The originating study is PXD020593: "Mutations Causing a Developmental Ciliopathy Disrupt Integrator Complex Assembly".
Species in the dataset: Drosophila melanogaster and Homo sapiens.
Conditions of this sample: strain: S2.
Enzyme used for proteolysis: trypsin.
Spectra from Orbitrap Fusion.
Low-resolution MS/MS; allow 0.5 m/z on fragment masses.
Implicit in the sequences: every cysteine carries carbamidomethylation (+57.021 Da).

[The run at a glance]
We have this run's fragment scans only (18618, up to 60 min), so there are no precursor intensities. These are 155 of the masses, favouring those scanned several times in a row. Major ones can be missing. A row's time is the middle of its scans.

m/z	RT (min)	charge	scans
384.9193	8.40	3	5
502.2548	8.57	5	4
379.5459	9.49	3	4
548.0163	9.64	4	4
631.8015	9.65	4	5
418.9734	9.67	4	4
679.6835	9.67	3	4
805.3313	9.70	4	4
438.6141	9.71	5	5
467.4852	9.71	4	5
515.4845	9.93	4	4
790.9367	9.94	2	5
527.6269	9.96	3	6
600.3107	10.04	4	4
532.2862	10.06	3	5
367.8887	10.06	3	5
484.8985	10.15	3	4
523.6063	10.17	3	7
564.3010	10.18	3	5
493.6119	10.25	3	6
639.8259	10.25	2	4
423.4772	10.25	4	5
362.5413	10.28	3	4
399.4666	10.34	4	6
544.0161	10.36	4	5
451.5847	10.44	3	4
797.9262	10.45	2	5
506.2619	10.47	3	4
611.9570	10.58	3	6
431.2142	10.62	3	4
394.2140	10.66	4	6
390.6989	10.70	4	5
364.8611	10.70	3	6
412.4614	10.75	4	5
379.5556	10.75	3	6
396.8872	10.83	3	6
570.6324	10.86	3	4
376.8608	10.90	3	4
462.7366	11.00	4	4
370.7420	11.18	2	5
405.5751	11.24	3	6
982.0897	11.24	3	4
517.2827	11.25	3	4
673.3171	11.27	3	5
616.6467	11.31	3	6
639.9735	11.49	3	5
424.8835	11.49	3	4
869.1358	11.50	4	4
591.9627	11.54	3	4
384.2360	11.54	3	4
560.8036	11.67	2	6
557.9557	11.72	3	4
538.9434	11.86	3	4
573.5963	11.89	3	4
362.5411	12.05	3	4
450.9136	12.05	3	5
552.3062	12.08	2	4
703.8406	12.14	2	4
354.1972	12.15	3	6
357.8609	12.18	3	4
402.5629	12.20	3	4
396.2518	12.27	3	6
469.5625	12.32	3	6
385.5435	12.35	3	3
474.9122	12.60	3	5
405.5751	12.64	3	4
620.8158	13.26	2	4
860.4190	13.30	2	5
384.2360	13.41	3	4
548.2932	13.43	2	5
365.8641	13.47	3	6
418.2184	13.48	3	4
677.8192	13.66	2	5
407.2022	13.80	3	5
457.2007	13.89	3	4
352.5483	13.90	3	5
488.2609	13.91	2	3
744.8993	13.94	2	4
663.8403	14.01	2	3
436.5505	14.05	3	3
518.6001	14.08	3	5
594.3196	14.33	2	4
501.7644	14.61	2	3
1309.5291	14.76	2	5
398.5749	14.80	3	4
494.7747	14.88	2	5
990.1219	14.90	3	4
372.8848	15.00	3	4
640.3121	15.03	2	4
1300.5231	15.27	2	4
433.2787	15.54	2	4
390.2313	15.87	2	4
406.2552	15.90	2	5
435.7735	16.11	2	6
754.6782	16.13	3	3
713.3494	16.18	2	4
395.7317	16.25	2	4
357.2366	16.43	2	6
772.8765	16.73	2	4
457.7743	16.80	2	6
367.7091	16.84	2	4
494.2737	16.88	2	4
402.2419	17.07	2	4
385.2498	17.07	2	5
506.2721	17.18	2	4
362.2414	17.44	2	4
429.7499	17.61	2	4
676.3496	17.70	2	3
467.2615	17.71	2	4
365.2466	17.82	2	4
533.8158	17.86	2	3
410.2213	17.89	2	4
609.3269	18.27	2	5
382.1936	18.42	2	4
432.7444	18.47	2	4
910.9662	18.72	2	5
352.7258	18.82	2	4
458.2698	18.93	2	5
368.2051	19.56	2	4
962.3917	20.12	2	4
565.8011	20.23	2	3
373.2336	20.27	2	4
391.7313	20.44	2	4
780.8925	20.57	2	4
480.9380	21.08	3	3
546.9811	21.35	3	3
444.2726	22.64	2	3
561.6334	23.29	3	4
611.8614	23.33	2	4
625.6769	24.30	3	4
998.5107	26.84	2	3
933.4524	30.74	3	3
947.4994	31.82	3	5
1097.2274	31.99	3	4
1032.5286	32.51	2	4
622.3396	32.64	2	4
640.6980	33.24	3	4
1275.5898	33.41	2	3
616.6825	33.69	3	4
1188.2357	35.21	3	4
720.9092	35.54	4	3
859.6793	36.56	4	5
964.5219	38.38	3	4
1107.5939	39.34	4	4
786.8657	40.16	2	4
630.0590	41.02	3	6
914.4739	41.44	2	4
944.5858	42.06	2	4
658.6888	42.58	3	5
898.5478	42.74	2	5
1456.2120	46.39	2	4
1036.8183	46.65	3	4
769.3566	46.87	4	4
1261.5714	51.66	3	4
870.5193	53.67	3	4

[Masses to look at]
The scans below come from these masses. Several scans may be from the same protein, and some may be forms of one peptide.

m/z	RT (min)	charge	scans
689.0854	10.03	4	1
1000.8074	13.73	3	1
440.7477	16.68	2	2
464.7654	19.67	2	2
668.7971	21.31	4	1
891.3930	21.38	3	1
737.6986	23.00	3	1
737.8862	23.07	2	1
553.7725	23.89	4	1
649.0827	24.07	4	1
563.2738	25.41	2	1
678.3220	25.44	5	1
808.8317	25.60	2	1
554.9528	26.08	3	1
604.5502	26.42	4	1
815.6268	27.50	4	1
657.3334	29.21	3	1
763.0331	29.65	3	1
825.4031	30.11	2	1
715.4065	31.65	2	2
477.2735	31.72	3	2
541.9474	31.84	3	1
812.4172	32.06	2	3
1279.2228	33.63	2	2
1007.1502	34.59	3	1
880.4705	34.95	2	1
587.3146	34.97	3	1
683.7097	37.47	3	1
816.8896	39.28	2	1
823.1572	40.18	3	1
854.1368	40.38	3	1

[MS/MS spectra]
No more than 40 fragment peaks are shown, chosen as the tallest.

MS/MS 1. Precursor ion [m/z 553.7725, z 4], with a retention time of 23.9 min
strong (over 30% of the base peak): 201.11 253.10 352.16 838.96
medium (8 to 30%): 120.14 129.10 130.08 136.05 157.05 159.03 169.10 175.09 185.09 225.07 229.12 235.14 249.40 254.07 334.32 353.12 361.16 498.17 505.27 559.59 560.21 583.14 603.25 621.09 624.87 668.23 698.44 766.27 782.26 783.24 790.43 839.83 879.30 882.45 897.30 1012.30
Peptide call: DHVPSPALFHVDNN(deam)GLHWR, probability 90% / DHVPSPALFHVDN(deam)NGLHWR, probability 10%
Protein: Integrator complex subunit 5 (omd, Q9VFS6)
Peaks accounted for (first sequence): 120.14 F immonium, 157.05 y1-H2O, 159.03 W immonium, 175.09 y1, 225.07 a2 or b4^2+, 253.10 b2, 352.16 b3, 353.12 b3 M+1, 361.16 y2, 498.17 y3, 621.09 y16^3+, 624.87 y10^2+, 668.23 y5, 698.44 y11^2+, 766.27 y6-NH3, 783.24 y6, 790.43 y13^2+, 838.96 y14^2+, 879.30 y7-H2O, 882.45 y15^2+, 897.30 y7, 1012.30 y8

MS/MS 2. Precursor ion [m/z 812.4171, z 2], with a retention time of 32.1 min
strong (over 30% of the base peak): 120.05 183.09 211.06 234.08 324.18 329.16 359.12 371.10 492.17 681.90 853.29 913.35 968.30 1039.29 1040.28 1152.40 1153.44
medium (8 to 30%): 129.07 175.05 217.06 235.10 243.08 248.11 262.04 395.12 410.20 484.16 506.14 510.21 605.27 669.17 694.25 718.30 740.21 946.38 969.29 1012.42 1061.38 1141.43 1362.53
Peptide call: NFPLLADLAYEETK, probability 99%
Protein: Integrator complex subunit 5 (omd, Q9VFS6)
Peaks accounted for: 120.05 F immonium, 129.07 y1-H2O, 234.08 a2, 248.11 y2, 262.04 b2, 359.12 b3, 506.14 y4, 669.17 y5, 681.90 y12^2+, 740.21 y6, 853.29 y7, 968.30 y8, 969.29 y8 M+1, 1039.29 y9, 1040.28 y9 M+1, 1152.40 y10, 1153.44 y10 M+1, 1362.53 y12

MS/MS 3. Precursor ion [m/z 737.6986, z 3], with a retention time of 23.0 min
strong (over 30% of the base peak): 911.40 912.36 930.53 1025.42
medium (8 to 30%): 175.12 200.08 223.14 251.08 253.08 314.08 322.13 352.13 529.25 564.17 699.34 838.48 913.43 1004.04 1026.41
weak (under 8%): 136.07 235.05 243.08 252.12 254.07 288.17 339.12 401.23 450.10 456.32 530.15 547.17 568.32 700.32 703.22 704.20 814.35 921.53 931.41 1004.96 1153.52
Compared with scan 1, the neutral mass is about 0.99 Da lighter. Recurring here: scan 1's b2, b3, y1 and y14^2+.
Peptide call: DHVPSPALFHVDNNGLHWR, probability 90%
Protein: Integrator complex subunit 5 (omd, Q9VFS6)
Peaks accounted for: 175.12 y1, 235.05 b2-H2O, 253.08 b2, 352.13 b3, 699.34 y18^3+, 838.48 y14^2+, 921.53 y16-H2O^2+, 930.53 y16^2+

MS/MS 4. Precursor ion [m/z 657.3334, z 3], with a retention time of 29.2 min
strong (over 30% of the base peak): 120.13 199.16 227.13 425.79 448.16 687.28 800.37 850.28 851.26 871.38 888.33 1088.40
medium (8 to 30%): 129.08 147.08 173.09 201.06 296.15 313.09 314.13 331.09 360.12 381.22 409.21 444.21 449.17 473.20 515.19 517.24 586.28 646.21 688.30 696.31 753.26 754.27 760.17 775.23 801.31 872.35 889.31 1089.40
Peptide call: LLGGQSGM(ox)VNFPGFTPGFK, probability 90%
Protein: Integrator complex subunit 5 (omd, Q9VFS6)
Peaks accounted for: 120.13 F immonium, 129.08 y1-H2O, 147.08 y1, 199.16 a2, 227.13 b2, 313.09 a4, 425.79 y8^2+, 448.16 y4, 449.17 y4 M+1, 696.31 y6, 753.26 y7, 754.27 y7 M+1, 760.17 b8, 850.28 y8, 851.26 y8 M+1

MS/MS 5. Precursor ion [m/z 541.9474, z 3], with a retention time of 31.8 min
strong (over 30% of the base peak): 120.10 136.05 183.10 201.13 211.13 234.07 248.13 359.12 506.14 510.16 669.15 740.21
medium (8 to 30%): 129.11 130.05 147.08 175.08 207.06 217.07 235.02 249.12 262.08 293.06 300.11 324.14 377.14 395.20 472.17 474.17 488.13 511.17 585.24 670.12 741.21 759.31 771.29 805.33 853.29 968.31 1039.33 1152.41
Same neutral mass as scan 2, at another charge and at about the same time. The peaks in common include that scan's y2, y4, y5, y6, y7, y8, y9 and y10.
Peptide call: NFPLLADLAYEETK, probability 99%
Protein: Integrator complex subunit 5 (omd, Q9VFS6)
Peaks accounted for: 120.10 F immonium, 130.05 y1-NH3, 136.05 Y immonium, 147.08 y1, 234.07 a2, 248.13 y2, 262.08 b2, 293.06 b5^2+, 359.12 b3, 377.14 y3, 472.17 b4, 488.13 y4-H2O, 506.14 y4, 585.24 b5, 669.15 y5, 670.12 y5 M+1, 740.21 y6, 741.21 y6 M+1, 771.29 b7, 853.29 y7, 968.31 y8, 1039.33 y9, 1152.41 y10

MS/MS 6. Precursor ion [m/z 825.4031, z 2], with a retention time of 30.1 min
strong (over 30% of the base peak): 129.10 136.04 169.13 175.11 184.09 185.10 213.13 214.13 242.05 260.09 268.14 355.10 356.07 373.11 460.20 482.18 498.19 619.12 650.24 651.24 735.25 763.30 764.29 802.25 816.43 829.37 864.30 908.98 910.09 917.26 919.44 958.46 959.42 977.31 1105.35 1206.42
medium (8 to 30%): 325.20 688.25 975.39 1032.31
Peptide call: QMLATQLEYYFSR, probability 99%
Protein: La-related protein Larp4B (Larp4B, Q9I7T7)
Peaks accounted for: 136.04 Y immonium, 175.11 y1, 242.05 b2-H2O, 260.09 b2, 355.10 b3-H2O, 356.07 b3-NH3, 373.11 b3, 735.25 y5, 816.43 p-H2O^2+, 864.30 y6, 977.31 y7, 1105.35 y8, 1206.42 y9

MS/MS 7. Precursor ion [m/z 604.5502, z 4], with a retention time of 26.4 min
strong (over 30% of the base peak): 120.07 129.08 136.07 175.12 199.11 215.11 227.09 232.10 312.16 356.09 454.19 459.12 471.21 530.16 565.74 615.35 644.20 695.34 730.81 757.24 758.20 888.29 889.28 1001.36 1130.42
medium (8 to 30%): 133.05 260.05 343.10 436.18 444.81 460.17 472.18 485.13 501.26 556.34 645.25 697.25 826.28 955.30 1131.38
Peptide call: KLTQPEEEACVEIMLNAFHR, probability 99%
Protein: Integrator complex subunit 5 (omd, Q9VFS6)
Peaks accounted for: 120.07 F immonium, 175.12 y1, 312.16 y2, 343.10 b3, 444.81 y7^2+, 454.19 b4-NH3, 459.12 y3, 471.21 b4, 501.26 y8^2+, 530.16 y4, 565.74 y9^2+, 615.35 y10^2+, 644.20 y5, 645.25 y5 M+1, 695.34 y11^2+, 697.25 b6, 730.81 y12^2+, 757.24 y6, 758.20 y6 M+1, 826.28 b7, 888.29 y7, 889.28 y7 M+1, 955.30 b8, 1001.36 y8, 1130.42 y9, 1131.38 y9 M+1

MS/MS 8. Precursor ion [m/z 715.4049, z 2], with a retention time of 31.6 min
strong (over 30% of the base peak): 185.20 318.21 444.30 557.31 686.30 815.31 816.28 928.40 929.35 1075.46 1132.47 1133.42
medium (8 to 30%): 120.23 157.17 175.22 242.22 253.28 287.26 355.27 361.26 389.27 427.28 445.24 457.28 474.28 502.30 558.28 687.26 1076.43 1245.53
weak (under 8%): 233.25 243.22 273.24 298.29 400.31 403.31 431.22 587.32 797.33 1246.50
Peptide call: LALGFLEELPATR, probability 99%
Protein: Integrator complex subunit 5 (omd, Q9VFS6)
Peaks accounted for: 120.23 F immonium, 157.17 a2, 175.22 y1, 185.20 b2, 298.29 b3, 355.27 b4, 427.28 y4-NH3, 444.30 y4, 445.24 y4 M+1, 474.28 a5, 502.30 b5, 557.31 y5, 558.28 y5 M+1, 587.32 a6, 686.30 y6, 687.26 y6 M+1, 797.33 y7-H2O, 815.31 y7, 816.28 y7 M+1, 928.40 y8, 929.35 y8 M+1, 1075.46 y9, 1076.43 y9 M+1, 1132.47 y10, 1133.42 y10 M+1, 1245.53 y11, 1246.50 y11 M+1

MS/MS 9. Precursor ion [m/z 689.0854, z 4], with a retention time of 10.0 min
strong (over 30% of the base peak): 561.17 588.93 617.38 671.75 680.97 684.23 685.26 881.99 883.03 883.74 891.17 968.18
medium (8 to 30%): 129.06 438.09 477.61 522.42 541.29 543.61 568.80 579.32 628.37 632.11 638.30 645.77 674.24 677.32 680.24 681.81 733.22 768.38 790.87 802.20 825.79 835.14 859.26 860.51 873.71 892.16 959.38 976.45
Peptide call: QQQHYGSATEHNTNANIGLGASGNRK, probability 90%
Protein: La-related protein Larp4B (Larp4B, Q9I7T7)
Peaks accounted for: 129.06 y1-H2O or b2^2+, 543.61 y11^2+, 561.17 y5, 632.11 y6, 685.26 b5, 802.20 y8, 859.26 y9, 891.17 b16^2+, 976.45 b18^2+

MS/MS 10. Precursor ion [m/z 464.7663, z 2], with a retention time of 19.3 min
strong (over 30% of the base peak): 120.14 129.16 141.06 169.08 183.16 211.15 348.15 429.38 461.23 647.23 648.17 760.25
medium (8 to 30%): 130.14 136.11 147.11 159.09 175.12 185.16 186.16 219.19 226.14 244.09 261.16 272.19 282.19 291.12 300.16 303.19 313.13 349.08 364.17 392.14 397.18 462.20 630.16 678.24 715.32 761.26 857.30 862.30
Peptide call: APLWLSNK, probability 99%
Protein: Integrator complex subunit 5 (omd, Q9VFS6)
Peaks accounted for: 129.16 y1-H2O, 141.06 a2, 147.11 y1, 159.09 W immonium, 169.08 b2, 244.09 y2-NH3, 261.16 y2, 282.19 b3, 348.15 y3, 429.38 y7^2+, 461.23 y4, 462.20 y4 M+1, 647.23 y5, 648.17 y5 M+1, 760.25 y6, 761.26 y6 M+1

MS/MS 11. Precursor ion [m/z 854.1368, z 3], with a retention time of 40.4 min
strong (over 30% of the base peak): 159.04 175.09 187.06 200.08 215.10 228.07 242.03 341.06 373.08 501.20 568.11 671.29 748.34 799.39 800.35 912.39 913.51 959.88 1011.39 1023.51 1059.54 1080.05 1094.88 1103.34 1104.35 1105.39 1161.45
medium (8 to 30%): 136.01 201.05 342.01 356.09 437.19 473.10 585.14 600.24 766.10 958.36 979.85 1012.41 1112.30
Peptide call: QVLLMYPIMSTGNTVLQAVNVLR, probability 99%
Protein: Uracil phosphoribosyltransferase homolog (kri, M9PHI7)
Peaks accounted for: 136.01 Y immonium, 175.09 y1, 200.08 a2, 228.07 b2, 341.06 b3, 437.19 b4-NH3, 501.20 y4, 585.14 b5, 600.24 y5, 671.29 y6, 748.34 b6, 799.39 y7, 800.35 y7 M+1, 912.39 y8, 913.51 y8 M+1, 958.36 b8, 979.85 y18-NH3^2+ or y18-H2O^2+

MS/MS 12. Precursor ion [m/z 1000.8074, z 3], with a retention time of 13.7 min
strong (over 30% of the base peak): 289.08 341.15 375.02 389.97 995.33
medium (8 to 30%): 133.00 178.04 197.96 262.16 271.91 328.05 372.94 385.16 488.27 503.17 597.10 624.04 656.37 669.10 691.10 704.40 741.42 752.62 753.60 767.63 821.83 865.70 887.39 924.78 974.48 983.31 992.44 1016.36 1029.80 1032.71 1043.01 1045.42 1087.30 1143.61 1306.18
Peptide call: CQTPNINASSKEEAAGAQQQQQQQLDK, probability 90%
Protein: La-related protein Larp4B (Larp4B, Q9I7T7)
Peaks accounted for: 133.00 a1, 262.16 y2, 271.91 b2-NH3, 289.08 b2, 372.94 b3-NH3, 375.02 y3, 389.97 b3, 503.17 y4, 741.42 y6-H2O, 887.39 y7, 1045.42 a10, 1087.30 y20^2+, 1143.61 y9, 1306.18 y24^2+

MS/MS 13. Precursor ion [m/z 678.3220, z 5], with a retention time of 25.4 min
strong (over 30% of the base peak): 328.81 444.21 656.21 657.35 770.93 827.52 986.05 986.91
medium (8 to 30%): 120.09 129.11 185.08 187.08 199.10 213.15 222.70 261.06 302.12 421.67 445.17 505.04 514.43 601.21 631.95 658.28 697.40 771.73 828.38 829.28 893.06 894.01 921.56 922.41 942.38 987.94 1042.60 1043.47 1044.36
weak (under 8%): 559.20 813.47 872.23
Peptide call: KLSTLGPHYHQMFIMGELMEGDSEPDPTAR, probability 99%
Protein: Integrator complex subunit 5 (omd, Q9VFS6)
Peaks accounted for: 120.09 F immonium, 222.70 y4^2+, 328.81 y6^2+, 444.21 y4, 445.17 y4 M+1, 559.20 y5, 631.95 b11^2+, 656.21 y6, 697.40 b7, 770.93 b13^2+, 827.52 b14^2+, 872.23 y8, 893.06 b15^2+, 921.56 b16^2+, 986.05 b17^2+, 1042.60 b18^2+

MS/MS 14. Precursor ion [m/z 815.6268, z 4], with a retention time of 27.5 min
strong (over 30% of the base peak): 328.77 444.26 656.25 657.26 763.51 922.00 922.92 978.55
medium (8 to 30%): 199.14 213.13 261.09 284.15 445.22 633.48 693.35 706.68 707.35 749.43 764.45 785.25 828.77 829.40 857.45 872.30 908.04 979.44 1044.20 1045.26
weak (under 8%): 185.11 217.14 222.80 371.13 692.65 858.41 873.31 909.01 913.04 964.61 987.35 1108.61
Compared with scan 13, the neutral mass is about 128.10 Da lighter. Shared peaks include scan 13's y4, y4^2+, y6, y6^2+ and y8. Moved by the same mass, divided by the ion's charge: that scan's b13^2+ to 706.68 (b12^2+ here), b14^2+ to 763.51 (b13^2+ here), b15^2+ to 829.40 (b14^2+ here), b16^2+ to 857.45 (b15^2+ here), b17^2+ to 922.00 (b16^2+ here).
Peptide call: LSTLGPHYHQMFIMGELMEGDSEPDPTAR, probability 90%
Protein: Integrator complex subunit 5 (omd, Q9VFS6)
Peaks accounted for: 222.80 y4^2+, 284.15 b3-H2O, 328.77 y6^2+, 444.26 y4, 445.22 y4 M+1, 633.48 b11^2+, 656.25 y6, 657.26 y6 M+1, 706.68 b12^2+, 763.51 b13^2+, 785.25 y7, 829.40 b14^2+, 857.45 b15^2+, 872.30 y8, 873.31 y8 M+1, 913.04 b16-H2O^2+, 922.00 b16^2+, 978.55 b17^2+, 987.35 y9, 1044.20 b18^2+ or y10, 1108.61 b19^2+

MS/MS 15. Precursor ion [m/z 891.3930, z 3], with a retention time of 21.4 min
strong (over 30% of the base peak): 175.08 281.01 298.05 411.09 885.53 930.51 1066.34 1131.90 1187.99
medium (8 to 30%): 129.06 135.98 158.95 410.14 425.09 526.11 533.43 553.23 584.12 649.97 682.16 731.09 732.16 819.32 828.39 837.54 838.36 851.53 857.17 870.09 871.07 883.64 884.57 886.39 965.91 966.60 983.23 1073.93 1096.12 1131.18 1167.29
Peptide call: CHLDSEAGILDYMTSCHEQHLR, probability 99%
Protein: Integrator complex subunit 5 (omd, Q9VFS6)
Peaks accounted for: 135.98 Y immonium, 175.08 y1, 298.05 b2, 410.14 y6^2+, 411.09 b3, 425.09 y3, 526.11 b4, 553.23 y4, 584.12 y9^2+, 649.97 y10^2+, 682.16 y5, 731.09 y11^2+, 819.32 y6, 885.53 p-H2O^3+, 930.51 y15^2+, 965.91 y16^2+, 983.23 b9, 1066.34 y8, 1073.93 y18^2+, 1131.90 y19^2+, 1187.99 y20^2+

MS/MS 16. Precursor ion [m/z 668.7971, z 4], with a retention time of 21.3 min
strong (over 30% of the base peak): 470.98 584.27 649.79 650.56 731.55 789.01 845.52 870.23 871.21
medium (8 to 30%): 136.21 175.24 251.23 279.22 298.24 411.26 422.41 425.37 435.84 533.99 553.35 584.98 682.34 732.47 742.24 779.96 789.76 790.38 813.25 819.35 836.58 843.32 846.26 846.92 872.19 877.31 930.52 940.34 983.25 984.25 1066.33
The same neutral mass as scan 15, in a different charge state and at about the same time. Recurring here: that scan's y4, y5, y6, y8, y9^2+, y10^2+, y11^2+ and y15^2+.
Peptide call: CHLDSEAGILDYMTSCHEQHLR, probability 99%
Protein: Integrator complex subunit 5 (omd, Q9VFS6)
Peaks accounted for: 136.21 Y immonium, 175.24 y1, 298.24 b2 or b5-H2O^2+, 411.26 b3, 425.37 y3, 435.84 b8^2+, 533.99 y8^2+, 553.35 y4, 584.27 y9^2+, 649.79 y10^2+, 682.34 y5, 731.55 y11^2+, 742.24 b6, 779.96 y12-H2O^2+, 789.01 y12^2+, 813.25 b7, 819.35 y6, 845.52 y13^2+, 870.23 b8, 871.21 b8 M+1, 930.52 y15^2+, 983.25 b9, 984.25 b9 M+1, 1066.33 y8

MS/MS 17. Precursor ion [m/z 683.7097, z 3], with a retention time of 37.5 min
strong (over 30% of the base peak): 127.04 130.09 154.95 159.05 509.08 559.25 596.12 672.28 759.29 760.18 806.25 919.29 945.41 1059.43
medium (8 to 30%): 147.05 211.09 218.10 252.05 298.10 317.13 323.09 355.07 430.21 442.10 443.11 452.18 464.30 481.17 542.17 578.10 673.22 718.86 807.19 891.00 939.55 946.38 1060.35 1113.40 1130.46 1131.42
Peptide call: GPPAWSPLIANWSLELVAK, probability 99%
Protein: Integrator complex subunit 5 (omd, Q9VFS6)
Peaks accounted for: 127.04 a2, 147.05 y1, 154.95 b2, 159.05 W immonium, 218.10 y2, 252.05 b3, 317.13 y3, 323.09 b4, 430.21 y4, 481.17 a5, 509.08 b5, 542.17 y5-NH3, 559.25 y5, 578.10 b6-H2O, 596.12 b6, 672.28 y6, 673.22 y6 M+1, 718.86 y13-NH3^2+ or y13-H2O^2+, 759.29 y7, 760.18 y7 M+1, 806.25 b8, 807.19 b8 M+1, 919.29 b9, 945.41 y8, 946.38 y8 M+1, 1059.43 y9, 1060.35 y9 M+1, 1130.46 y10, 1131.42 y10 M+1

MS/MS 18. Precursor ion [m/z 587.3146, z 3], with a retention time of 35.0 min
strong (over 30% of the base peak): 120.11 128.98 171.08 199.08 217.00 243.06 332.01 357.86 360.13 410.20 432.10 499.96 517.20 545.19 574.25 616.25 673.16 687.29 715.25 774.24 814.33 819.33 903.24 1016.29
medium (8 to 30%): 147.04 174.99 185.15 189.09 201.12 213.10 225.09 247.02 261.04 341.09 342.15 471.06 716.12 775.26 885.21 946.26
Peptide call: MDLVFGDPAVVVAAVEK, probability 99%
Protein: La-related protein Larp4B (Larp4B, Q9I7T7)
Peaks accounted for: 120.11 F immonium, 128.98 y1-H2O, 147.04 y1, 247.02 b2, 332.01 a3, 360.13 b3, 517.20 y5, 616.25 y6, 715.25 y7, 716.12 y7 M+1, 814.33 y8, 885.21 y9, 946.26 b9

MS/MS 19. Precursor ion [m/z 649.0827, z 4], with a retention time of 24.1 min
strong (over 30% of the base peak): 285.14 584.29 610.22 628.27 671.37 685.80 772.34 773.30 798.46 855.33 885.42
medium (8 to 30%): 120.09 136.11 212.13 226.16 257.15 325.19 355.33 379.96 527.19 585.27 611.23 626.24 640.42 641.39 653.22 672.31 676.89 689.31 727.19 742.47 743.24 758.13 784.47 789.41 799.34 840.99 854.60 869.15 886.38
Peptide call: HFIETVSN(deam)GHSCPQLLTSPNLIK, probability 80% / none of these, probability 20%
Protein: Integrator complex subunit 5 (omd, Q9VFS6), if the peptide is right
Peaks accounted for: 120.09 F immonium, 257.15 a2, 285.14 b2, 527.19 b4, 584.29 y5, 585.27 y5 M+1, 610.22 b5-H2O, 611.23 b5-H2O M+1, 628.27 b5, 671.37 y6, 672.31 y6 M+1, 676.89 b12-H2O^2+, 685.80 b12^2+, 772.34 y7, 773.30 y7 M+1, 789.41 b14-H2O^2+, 798.46 b14^2+, 855.33 b15^2+, 885.42 y8, 886.38 y8 M+1

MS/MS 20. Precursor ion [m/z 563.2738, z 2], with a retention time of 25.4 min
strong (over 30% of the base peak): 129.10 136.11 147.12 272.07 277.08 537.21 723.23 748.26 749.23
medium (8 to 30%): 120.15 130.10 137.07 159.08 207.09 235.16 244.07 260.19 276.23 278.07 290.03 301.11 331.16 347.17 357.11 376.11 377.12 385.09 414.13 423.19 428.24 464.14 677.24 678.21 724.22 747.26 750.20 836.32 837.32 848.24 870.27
Peptide call: ECIWNYLK, probability 99%
Protein: Integrator complex subunit 5 (omd, Q9VFS6)
Peaks accounted for: 129.10 y1-H2O, 136.11 Y immonium, 147.12 y1, 159.08 W immonium, 260.19 y2, 272.07 b2-H2O, 290.03 b2, 385.09 b3-H2O, 423.19 y3, 537.21 y4, 723.23 y5, 724.22 y5 M+1, 836.32 y6, 837.32 y6 M+1, 848.24 b6-H2O

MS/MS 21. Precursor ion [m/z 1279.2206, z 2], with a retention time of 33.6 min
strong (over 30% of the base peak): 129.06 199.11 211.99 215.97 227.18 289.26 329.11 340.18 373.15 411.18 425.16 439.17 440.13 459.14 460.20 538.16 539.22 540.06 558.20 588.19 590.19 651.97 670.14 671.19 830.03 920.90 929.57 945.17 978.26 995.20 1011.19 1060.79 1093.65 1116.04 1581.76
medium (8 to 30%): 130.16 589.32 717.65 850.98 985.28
Peptide call: LLLVVSSQHPNIYYQTISQLLK, probability 90%
Protein: Integrator complex subunit 5 (omd, Q9VFS6)
Peaks accounted for: 129.06 y1-H2O, 199.11 a2, 227.18 b2, 340.18 b3, 373.15 y3, 439.17 b4, 538.16 b5, 588.19 y5, 985.28 b17^2+, 1093.65 y9

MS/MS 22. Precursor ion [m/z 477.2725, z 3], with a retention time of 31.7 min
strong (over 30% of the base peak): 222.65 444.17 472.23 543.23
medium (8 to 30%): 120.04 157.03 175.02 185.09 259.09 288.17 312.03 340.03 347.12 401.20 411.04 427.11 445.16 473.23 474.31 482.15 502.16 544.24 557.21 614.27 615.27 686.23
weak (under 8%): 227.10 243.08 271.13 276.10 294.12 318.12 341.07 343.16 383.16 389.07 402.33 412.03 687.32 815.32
The same neutral mass as scan 8, in a different charge state and at about the same time. Recurring here: that scan's b2, b5, y1, y4, y5, y6 and y7.
Peptide call: LALGFLEELPATR, probability 99%
Protein: Integrator complex subunit 5 (omd, Q9VFS6)
Peaks accounted for: 120.04 F immonium, 157.03 a2 or y1-H2O, 175.02 y1, 185.09 b2, 222.65 y4^2+, 259.09 y2-NH3, 276.10 y2, 347.12 y3, 427.11 y4-NH3, 444.17 y4, 445.16 y4 M+1, 502.16 b5, 557.21 y5, 614.27 y11-H2O^2+, 686.23 y6, 687.32 y6 M+1, 815.32 y7

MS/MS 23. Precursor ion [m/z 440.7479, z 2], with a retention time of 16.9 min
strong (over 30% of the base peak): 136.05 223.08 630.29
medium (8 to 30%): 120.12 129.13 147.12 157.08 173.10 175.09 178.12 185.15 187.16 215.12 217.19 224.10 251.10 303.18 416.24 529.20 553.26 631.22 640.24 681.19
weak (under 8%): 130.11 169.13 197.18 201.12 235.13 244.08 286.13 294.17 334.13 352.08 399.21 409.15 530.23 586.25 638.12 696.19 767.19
Peptide call: SYTLLQR, probability 99%
Protein: Integrator complex subunit 5 (omd, Q9VFS6)
Peaks accounted for: 136.05 Y immonium, 157.08 y1-H2O, 175.09 y1, 223.08 a2, 251.10 b2, 286.13 y2-NH3, 303.18 y2, 334.13 b3-H2O, 352.08 b3, 399.21 y3-NH3, 416.24 y3, 529.20 y4, 530.23 y4 M+1, 630.29 y5, 631.22 y5 M+1

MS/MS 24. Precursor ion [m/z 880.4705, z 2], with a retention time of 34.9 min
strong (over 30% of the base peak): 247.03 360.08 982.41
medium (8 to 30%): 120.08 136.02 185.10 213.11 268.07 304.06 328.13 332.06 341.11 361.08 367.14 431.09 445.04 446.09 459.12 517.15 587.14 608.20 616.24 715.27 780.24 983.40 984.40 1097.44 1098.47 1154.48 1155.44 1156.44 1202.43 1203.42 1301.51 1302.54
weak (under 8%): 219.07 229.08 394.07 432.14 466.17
The same neutral mass as scan 18, at another charge and at about the same time. The peaks in common include that scan's b2, b3, y5, y6 and y7.
Peptide call: MDLVFGDPAVVVAAVEK, probability 99%
Protein: La-related protein Larp4B (Larp4B, Q9I7T7)
Peaks accounted for: 120.08 F immonium, 219.07 a2, 229.08 b2-H2O, 247.03 b2, 332.06 a3, 360.08 b3, 361.08 b3 M+1, 431.09 a4, 446.09 y4, 459.12 b4, 517.15 y5, 616.24 y6, 715.27 y7, 982.41 y10, 983.40 y10 M+1, 1097.44 y11, 1154.48 y12, 1301.51 y13

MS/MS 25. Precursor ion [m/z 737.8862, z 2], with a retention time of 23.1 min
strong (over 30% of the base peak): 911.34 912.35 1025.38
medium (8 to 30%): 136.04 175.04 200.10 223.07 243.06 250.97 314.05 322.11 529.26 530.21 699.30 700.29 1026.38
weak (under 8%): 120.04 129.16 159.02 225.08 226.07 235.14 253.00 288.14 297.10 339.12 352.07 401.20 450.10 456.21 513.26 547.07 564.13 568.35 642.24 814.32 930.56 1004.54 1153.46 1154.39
Peptide call: SYAQNPN(deam)GIGALIR, probability 98%
Protein: Integrator complex subunit 5 (omd, Q9VFS6)
Peaks accounted for: 136.04 Y immonium, 175.04 y1, 223.07 a2, 250.97 b2, 288.14 y2, 322.11 b3, 401.20 y3, 450.10 b4, 456.21 y9^2+, 513.26 y10^2+, 529.26 y5, 530.21 y5 M+1, 547.07 b5-NH3, 564.13 b5, 642.24 y6, 699.30 y7, 700.29 y7 M+1, 814.32 y8, 911.34 y9, 912.35 y9 M+1, 1025.38 y10, 1026.38 y10 M+1, 1153.46 y11, 1154.39 y11 M+1

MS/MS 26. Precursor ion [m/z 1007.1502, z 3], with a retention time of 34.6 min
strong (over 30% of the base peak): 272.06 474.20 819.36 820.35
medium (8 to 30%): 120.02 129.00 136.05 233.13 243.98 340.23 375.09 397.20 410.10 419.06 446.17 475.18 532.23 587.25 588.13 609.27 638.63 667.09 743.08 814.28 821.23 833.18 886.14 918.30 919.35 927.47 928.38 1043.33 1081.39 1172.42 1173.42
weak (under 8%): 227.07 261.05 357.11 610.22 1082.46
Peptide call: ENLANDTYLLSQMDSDQYVPIYTVAR, probability 90%
Protein: La-related protein Larp4B (Larp4B, Q9I7T7)
Peaks accounted for: 136.05 Y immonium, 227.07 b2-NH3, 243.98 b2, 272.06 b5^2+, 357.11 b3, 410.10 b4-H2O or y7^2+, 446.17 y4, 609.27 y5, 610.22 y5 M+1, 819.36 y7, 820.35 y7 M+1, 918.30 y8, 928.38 y16-NH3^2+ or y16-H2O^2+, 1081.39 y9, 1082.46 y9 M+1

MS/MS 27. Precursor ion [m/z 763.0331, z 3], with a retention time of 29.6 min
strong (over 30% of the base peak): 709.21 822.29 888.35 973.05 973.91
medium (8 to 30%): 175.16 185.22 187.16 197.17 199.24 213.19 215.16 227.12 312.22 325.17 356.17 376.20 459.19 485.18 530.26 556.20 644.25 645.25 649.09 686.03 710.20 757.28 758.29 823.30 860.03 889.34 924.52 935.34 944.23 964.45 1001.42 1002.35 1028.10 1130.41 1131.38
Compared with scan 7, the neutral mass is about 128.09 Da lighter. The peaks in common include scan 7's y2, y3, y4, y5, y6, y7, y8 and y9. Moved by the same mass: that scan's b3 to 215.16 (b2 here).
Peptide call: LTQPEEEACVEIMLNAFHR, probability 99%
Protein: Integrator complex subunit 5 (omd, Q9VFS6)
Peaks accounted for: 175.16 y1, 215.16 b2, 312.22 y2, 325.17 b3-H2O, 459.19 y3, 530.26 y4, 644.25 y5, 645.25 y5 M+1, 649.09 y16^3+, 757.28 y6, 758.29 y6 M+1, 822.29 b14^2+, 860.03 y14^2+, 888.35 y7, 889.34 y7 M+1, 924.52 y15^2+, 973.05 y16^2+, 1001.42 y8, 1002.35 y8 M+1, 1028.10 y17-H2O^2+, 1130.41 y9, 1131.38 y9 M+1

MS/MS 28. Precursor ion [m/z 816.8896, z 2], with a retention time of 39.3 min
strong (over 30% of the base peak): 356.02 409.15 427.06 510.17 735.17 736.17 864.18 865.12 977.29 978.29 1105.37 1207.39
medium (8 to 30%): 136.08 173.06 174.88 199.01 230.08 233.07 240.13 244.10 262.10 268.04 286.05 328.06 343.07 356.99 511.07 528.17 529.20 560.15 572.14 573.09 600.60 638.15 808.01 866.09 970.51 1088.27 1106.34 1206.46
Compared with scan 6, this peptide measures about 17.03 Da lighter. Shared peaks include scan 6's y1, y5, y6, y7, y8 and y9. Shifted by that mass: that scan's b3 to 356.02.
Peptide call: (pyro)-QMLATQLEYYFSR, probability 99%
Protein: La-related protein Larp4B (Larp4B, Q9I7T7)
Peaks accounted for: 136.08 Y immonium, 174.88 y1, 244.10 y2-H2O, 262.10 y2, 328.06 a3, 356.02 b3, 356.99 b3 M+1, 409.15 y3, 427.06 b4, 510.17 b5-H2O, 528.17 b5, 572.14 y4, 638.15 b6-H2O, 735.17 y5, 736.17 y5 M+1, 808.01 p-H2O^2+, 864.18 y6, 865.12 y6 M+1, 977.29 y7, 978.29 y7 M+1, 1105.37 y8, 1106.34 y8 M+1, 1206.46 y9, 1207.39 b10-NH3

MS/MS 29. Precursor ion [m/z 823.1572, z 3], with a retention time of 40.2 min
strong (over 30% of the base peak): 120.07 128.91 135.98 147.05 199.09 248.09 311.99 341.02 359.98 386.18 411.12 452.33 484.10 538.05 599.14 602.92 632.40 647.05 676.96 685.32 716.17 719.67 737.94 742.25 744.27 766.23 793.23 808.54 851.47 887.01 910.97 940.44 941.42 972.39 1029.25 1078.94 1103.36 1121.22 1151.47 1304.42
Peptide call: TPLVLKLATLSVKYFFVGLTEK, probability 90%
Protein: Integrator complex subunit 5 (omd, Q9VFS6)
Peaks accounted for: 120.07 F immonium, 128.91 y1-H2O, 135.98 Y immonium, 147.05 y1, 199.09 b2, 311.99 b3, 411.12 b4, 719.67 y19^3+, 766.23 y13^2+, 793.23 y7, 940.44 y8, 941.42 y8 M+1, 972.39 y17^2+, 1029.25 y18^2+, 1078.94 y19^2+, 1103.36 y9

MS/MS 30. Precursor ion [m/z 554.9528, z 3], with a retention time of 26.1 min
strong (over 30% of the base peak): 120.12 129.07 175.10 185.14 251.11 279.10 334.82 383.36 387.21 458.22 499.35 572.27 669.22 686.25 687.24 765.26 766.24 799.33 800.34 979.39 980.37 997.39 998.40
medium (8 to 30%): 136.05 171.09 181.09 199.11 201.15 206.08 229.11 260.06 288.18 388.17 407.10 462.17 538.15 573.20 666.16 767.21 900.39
Peptide call: MFAGMQPTLNNAVLR, probability 99%
Protein: Integrator complex subunit 5 (omd, Q9VFS6)
Peaks accounted for: 120.12 F immonium, 175.10 y1, 251.11 a2, 279.10 b2, 288.18 y2, 387.21 y3, 407.10 b4, 458.22 y4, 499.35 y9^2+, 538.15 b5, 572.27 y5, 666.16 b6, 686.25 y6, 687.24 y6 M+1, 799.33 y7, 800.34 y7 M+1, 900.39 y8, 997.39 y9, 998.40 y9 M+1

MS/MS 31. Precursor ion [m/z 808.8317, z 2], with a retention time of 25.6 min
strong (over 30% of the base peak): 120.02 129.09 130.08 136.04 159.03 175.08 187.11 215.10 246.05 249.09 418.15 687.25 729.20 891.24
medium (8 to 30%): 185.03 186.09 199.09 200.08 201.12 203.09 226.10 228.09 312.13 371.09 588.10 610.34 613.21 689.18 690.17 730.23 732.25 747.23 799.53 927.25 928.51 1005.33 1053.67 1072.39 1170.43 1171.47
Peptide call: no peptide assigned

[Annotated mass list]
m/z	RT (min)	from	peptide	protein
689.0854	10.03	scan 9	QQQHYGSATEHNTNANIGLGASGNRK	Larp4B
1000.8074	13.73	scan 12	CQTPNINASSKEEAAGAQQQQQQQLDK	Larp4B
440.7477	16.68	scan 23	SYTLLQR	omd
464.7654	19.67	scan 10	APLWLSNK	omd
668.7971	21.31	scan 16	CHLDSEAGILDYMTSCHEQHLR	omd
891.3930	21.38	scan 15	CHLDSEAGILDYMTSCHEQHLR	omd
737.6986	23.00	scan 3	DHVPSPALFHVDNNGLHWR	omd
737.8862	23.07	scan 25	SYAQNPN(deam)GIGALIR	omd
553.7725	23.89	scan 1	DHVPSPALFHVDNN(deam)GLHWR (site uncertain)	omd
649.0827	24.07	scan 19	HFIETVSN(deam)GHSCPQLLTSPNLIK (uncertain)	omd, if the peptide is right
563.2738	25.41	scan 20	ECIWNYLK	omd
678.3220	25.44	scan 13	KLSTLGPHYHQMFIMGELMEGDSEPDPTAR	omd
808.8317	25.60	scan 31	unassigned	-
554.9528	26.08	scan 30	MFAGMQPTLNNAVLR	omd
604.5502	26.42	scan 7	KLTQPEEEACVEIMLNAFHR	omd
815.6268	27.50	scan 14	LSTLGPHYHQMFIMGELMEGDSEPDPTAR	omd
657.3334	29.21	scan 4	LLGGQSGM(ox)VNFPGFTPGFK	omd
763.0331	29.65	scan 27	LTQPEEEACVEIMLNAFHR	omd
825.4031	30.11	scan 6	QMLATQLEYYFSR	Larp4B
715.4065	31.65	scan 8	LALGFLEELPATR	omd
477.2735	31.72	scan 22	LALGFLEELPATR	omd
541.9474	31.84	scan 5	NFPLLADLAYEETK	omd
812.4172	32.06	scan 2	NFPLLADLAYEETK	omd
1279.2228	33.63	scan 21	LLLVVSSQHPNIYYQTISQLLK	omd
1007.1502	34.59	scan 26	ENLANDTYLLSQMDSDQYVPIYTVAR	Larp4B
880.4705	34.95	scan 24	MDLVFGDPAVVVAAVEK	Larp4B
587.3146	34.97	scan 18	MDLVFGDPAVVVAAVEK	Larp4B
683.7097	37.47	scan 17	GPPAWSPLIANWSLELVAK	omd
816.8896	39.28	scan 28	(pyro)-QMLATQLEYYFSR	Larp4B
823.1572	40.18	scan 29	TPLVLKLATLSVKYFFVGLTEK	omd
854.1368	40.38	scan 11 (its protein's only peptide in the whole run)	QVLLMYPIMSTGNTVLQAVNVLR	kri (rests on one peptide)

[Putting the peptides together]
- Scans 1, 2, 3, 4, 5, 7, 8, 10, 13, 14, 15, 16, 17, 20, 21, 22, 23, 25, 27, 29 and 30: 17 peptides of Integrator complex subunit 5 (omd, Q9VFS6). These scans cover residues 35-47, 114-132, 170-189, 227-248, 307-329, 371-384, 405-426, 428-460, 617-638, 650-656, 908-934 and 958-987 of its 994 residues. Scan 19 may belong here too.
- Scans 6, 9, 12, 18, 24, 26 and 28: 5 peptides of La-related protein Larp4B (Larp4B, Q9I7T7). These scans cover residues 270-308, 1244-1270, 1420-1436 and 1500-1525 of its 1531 residues.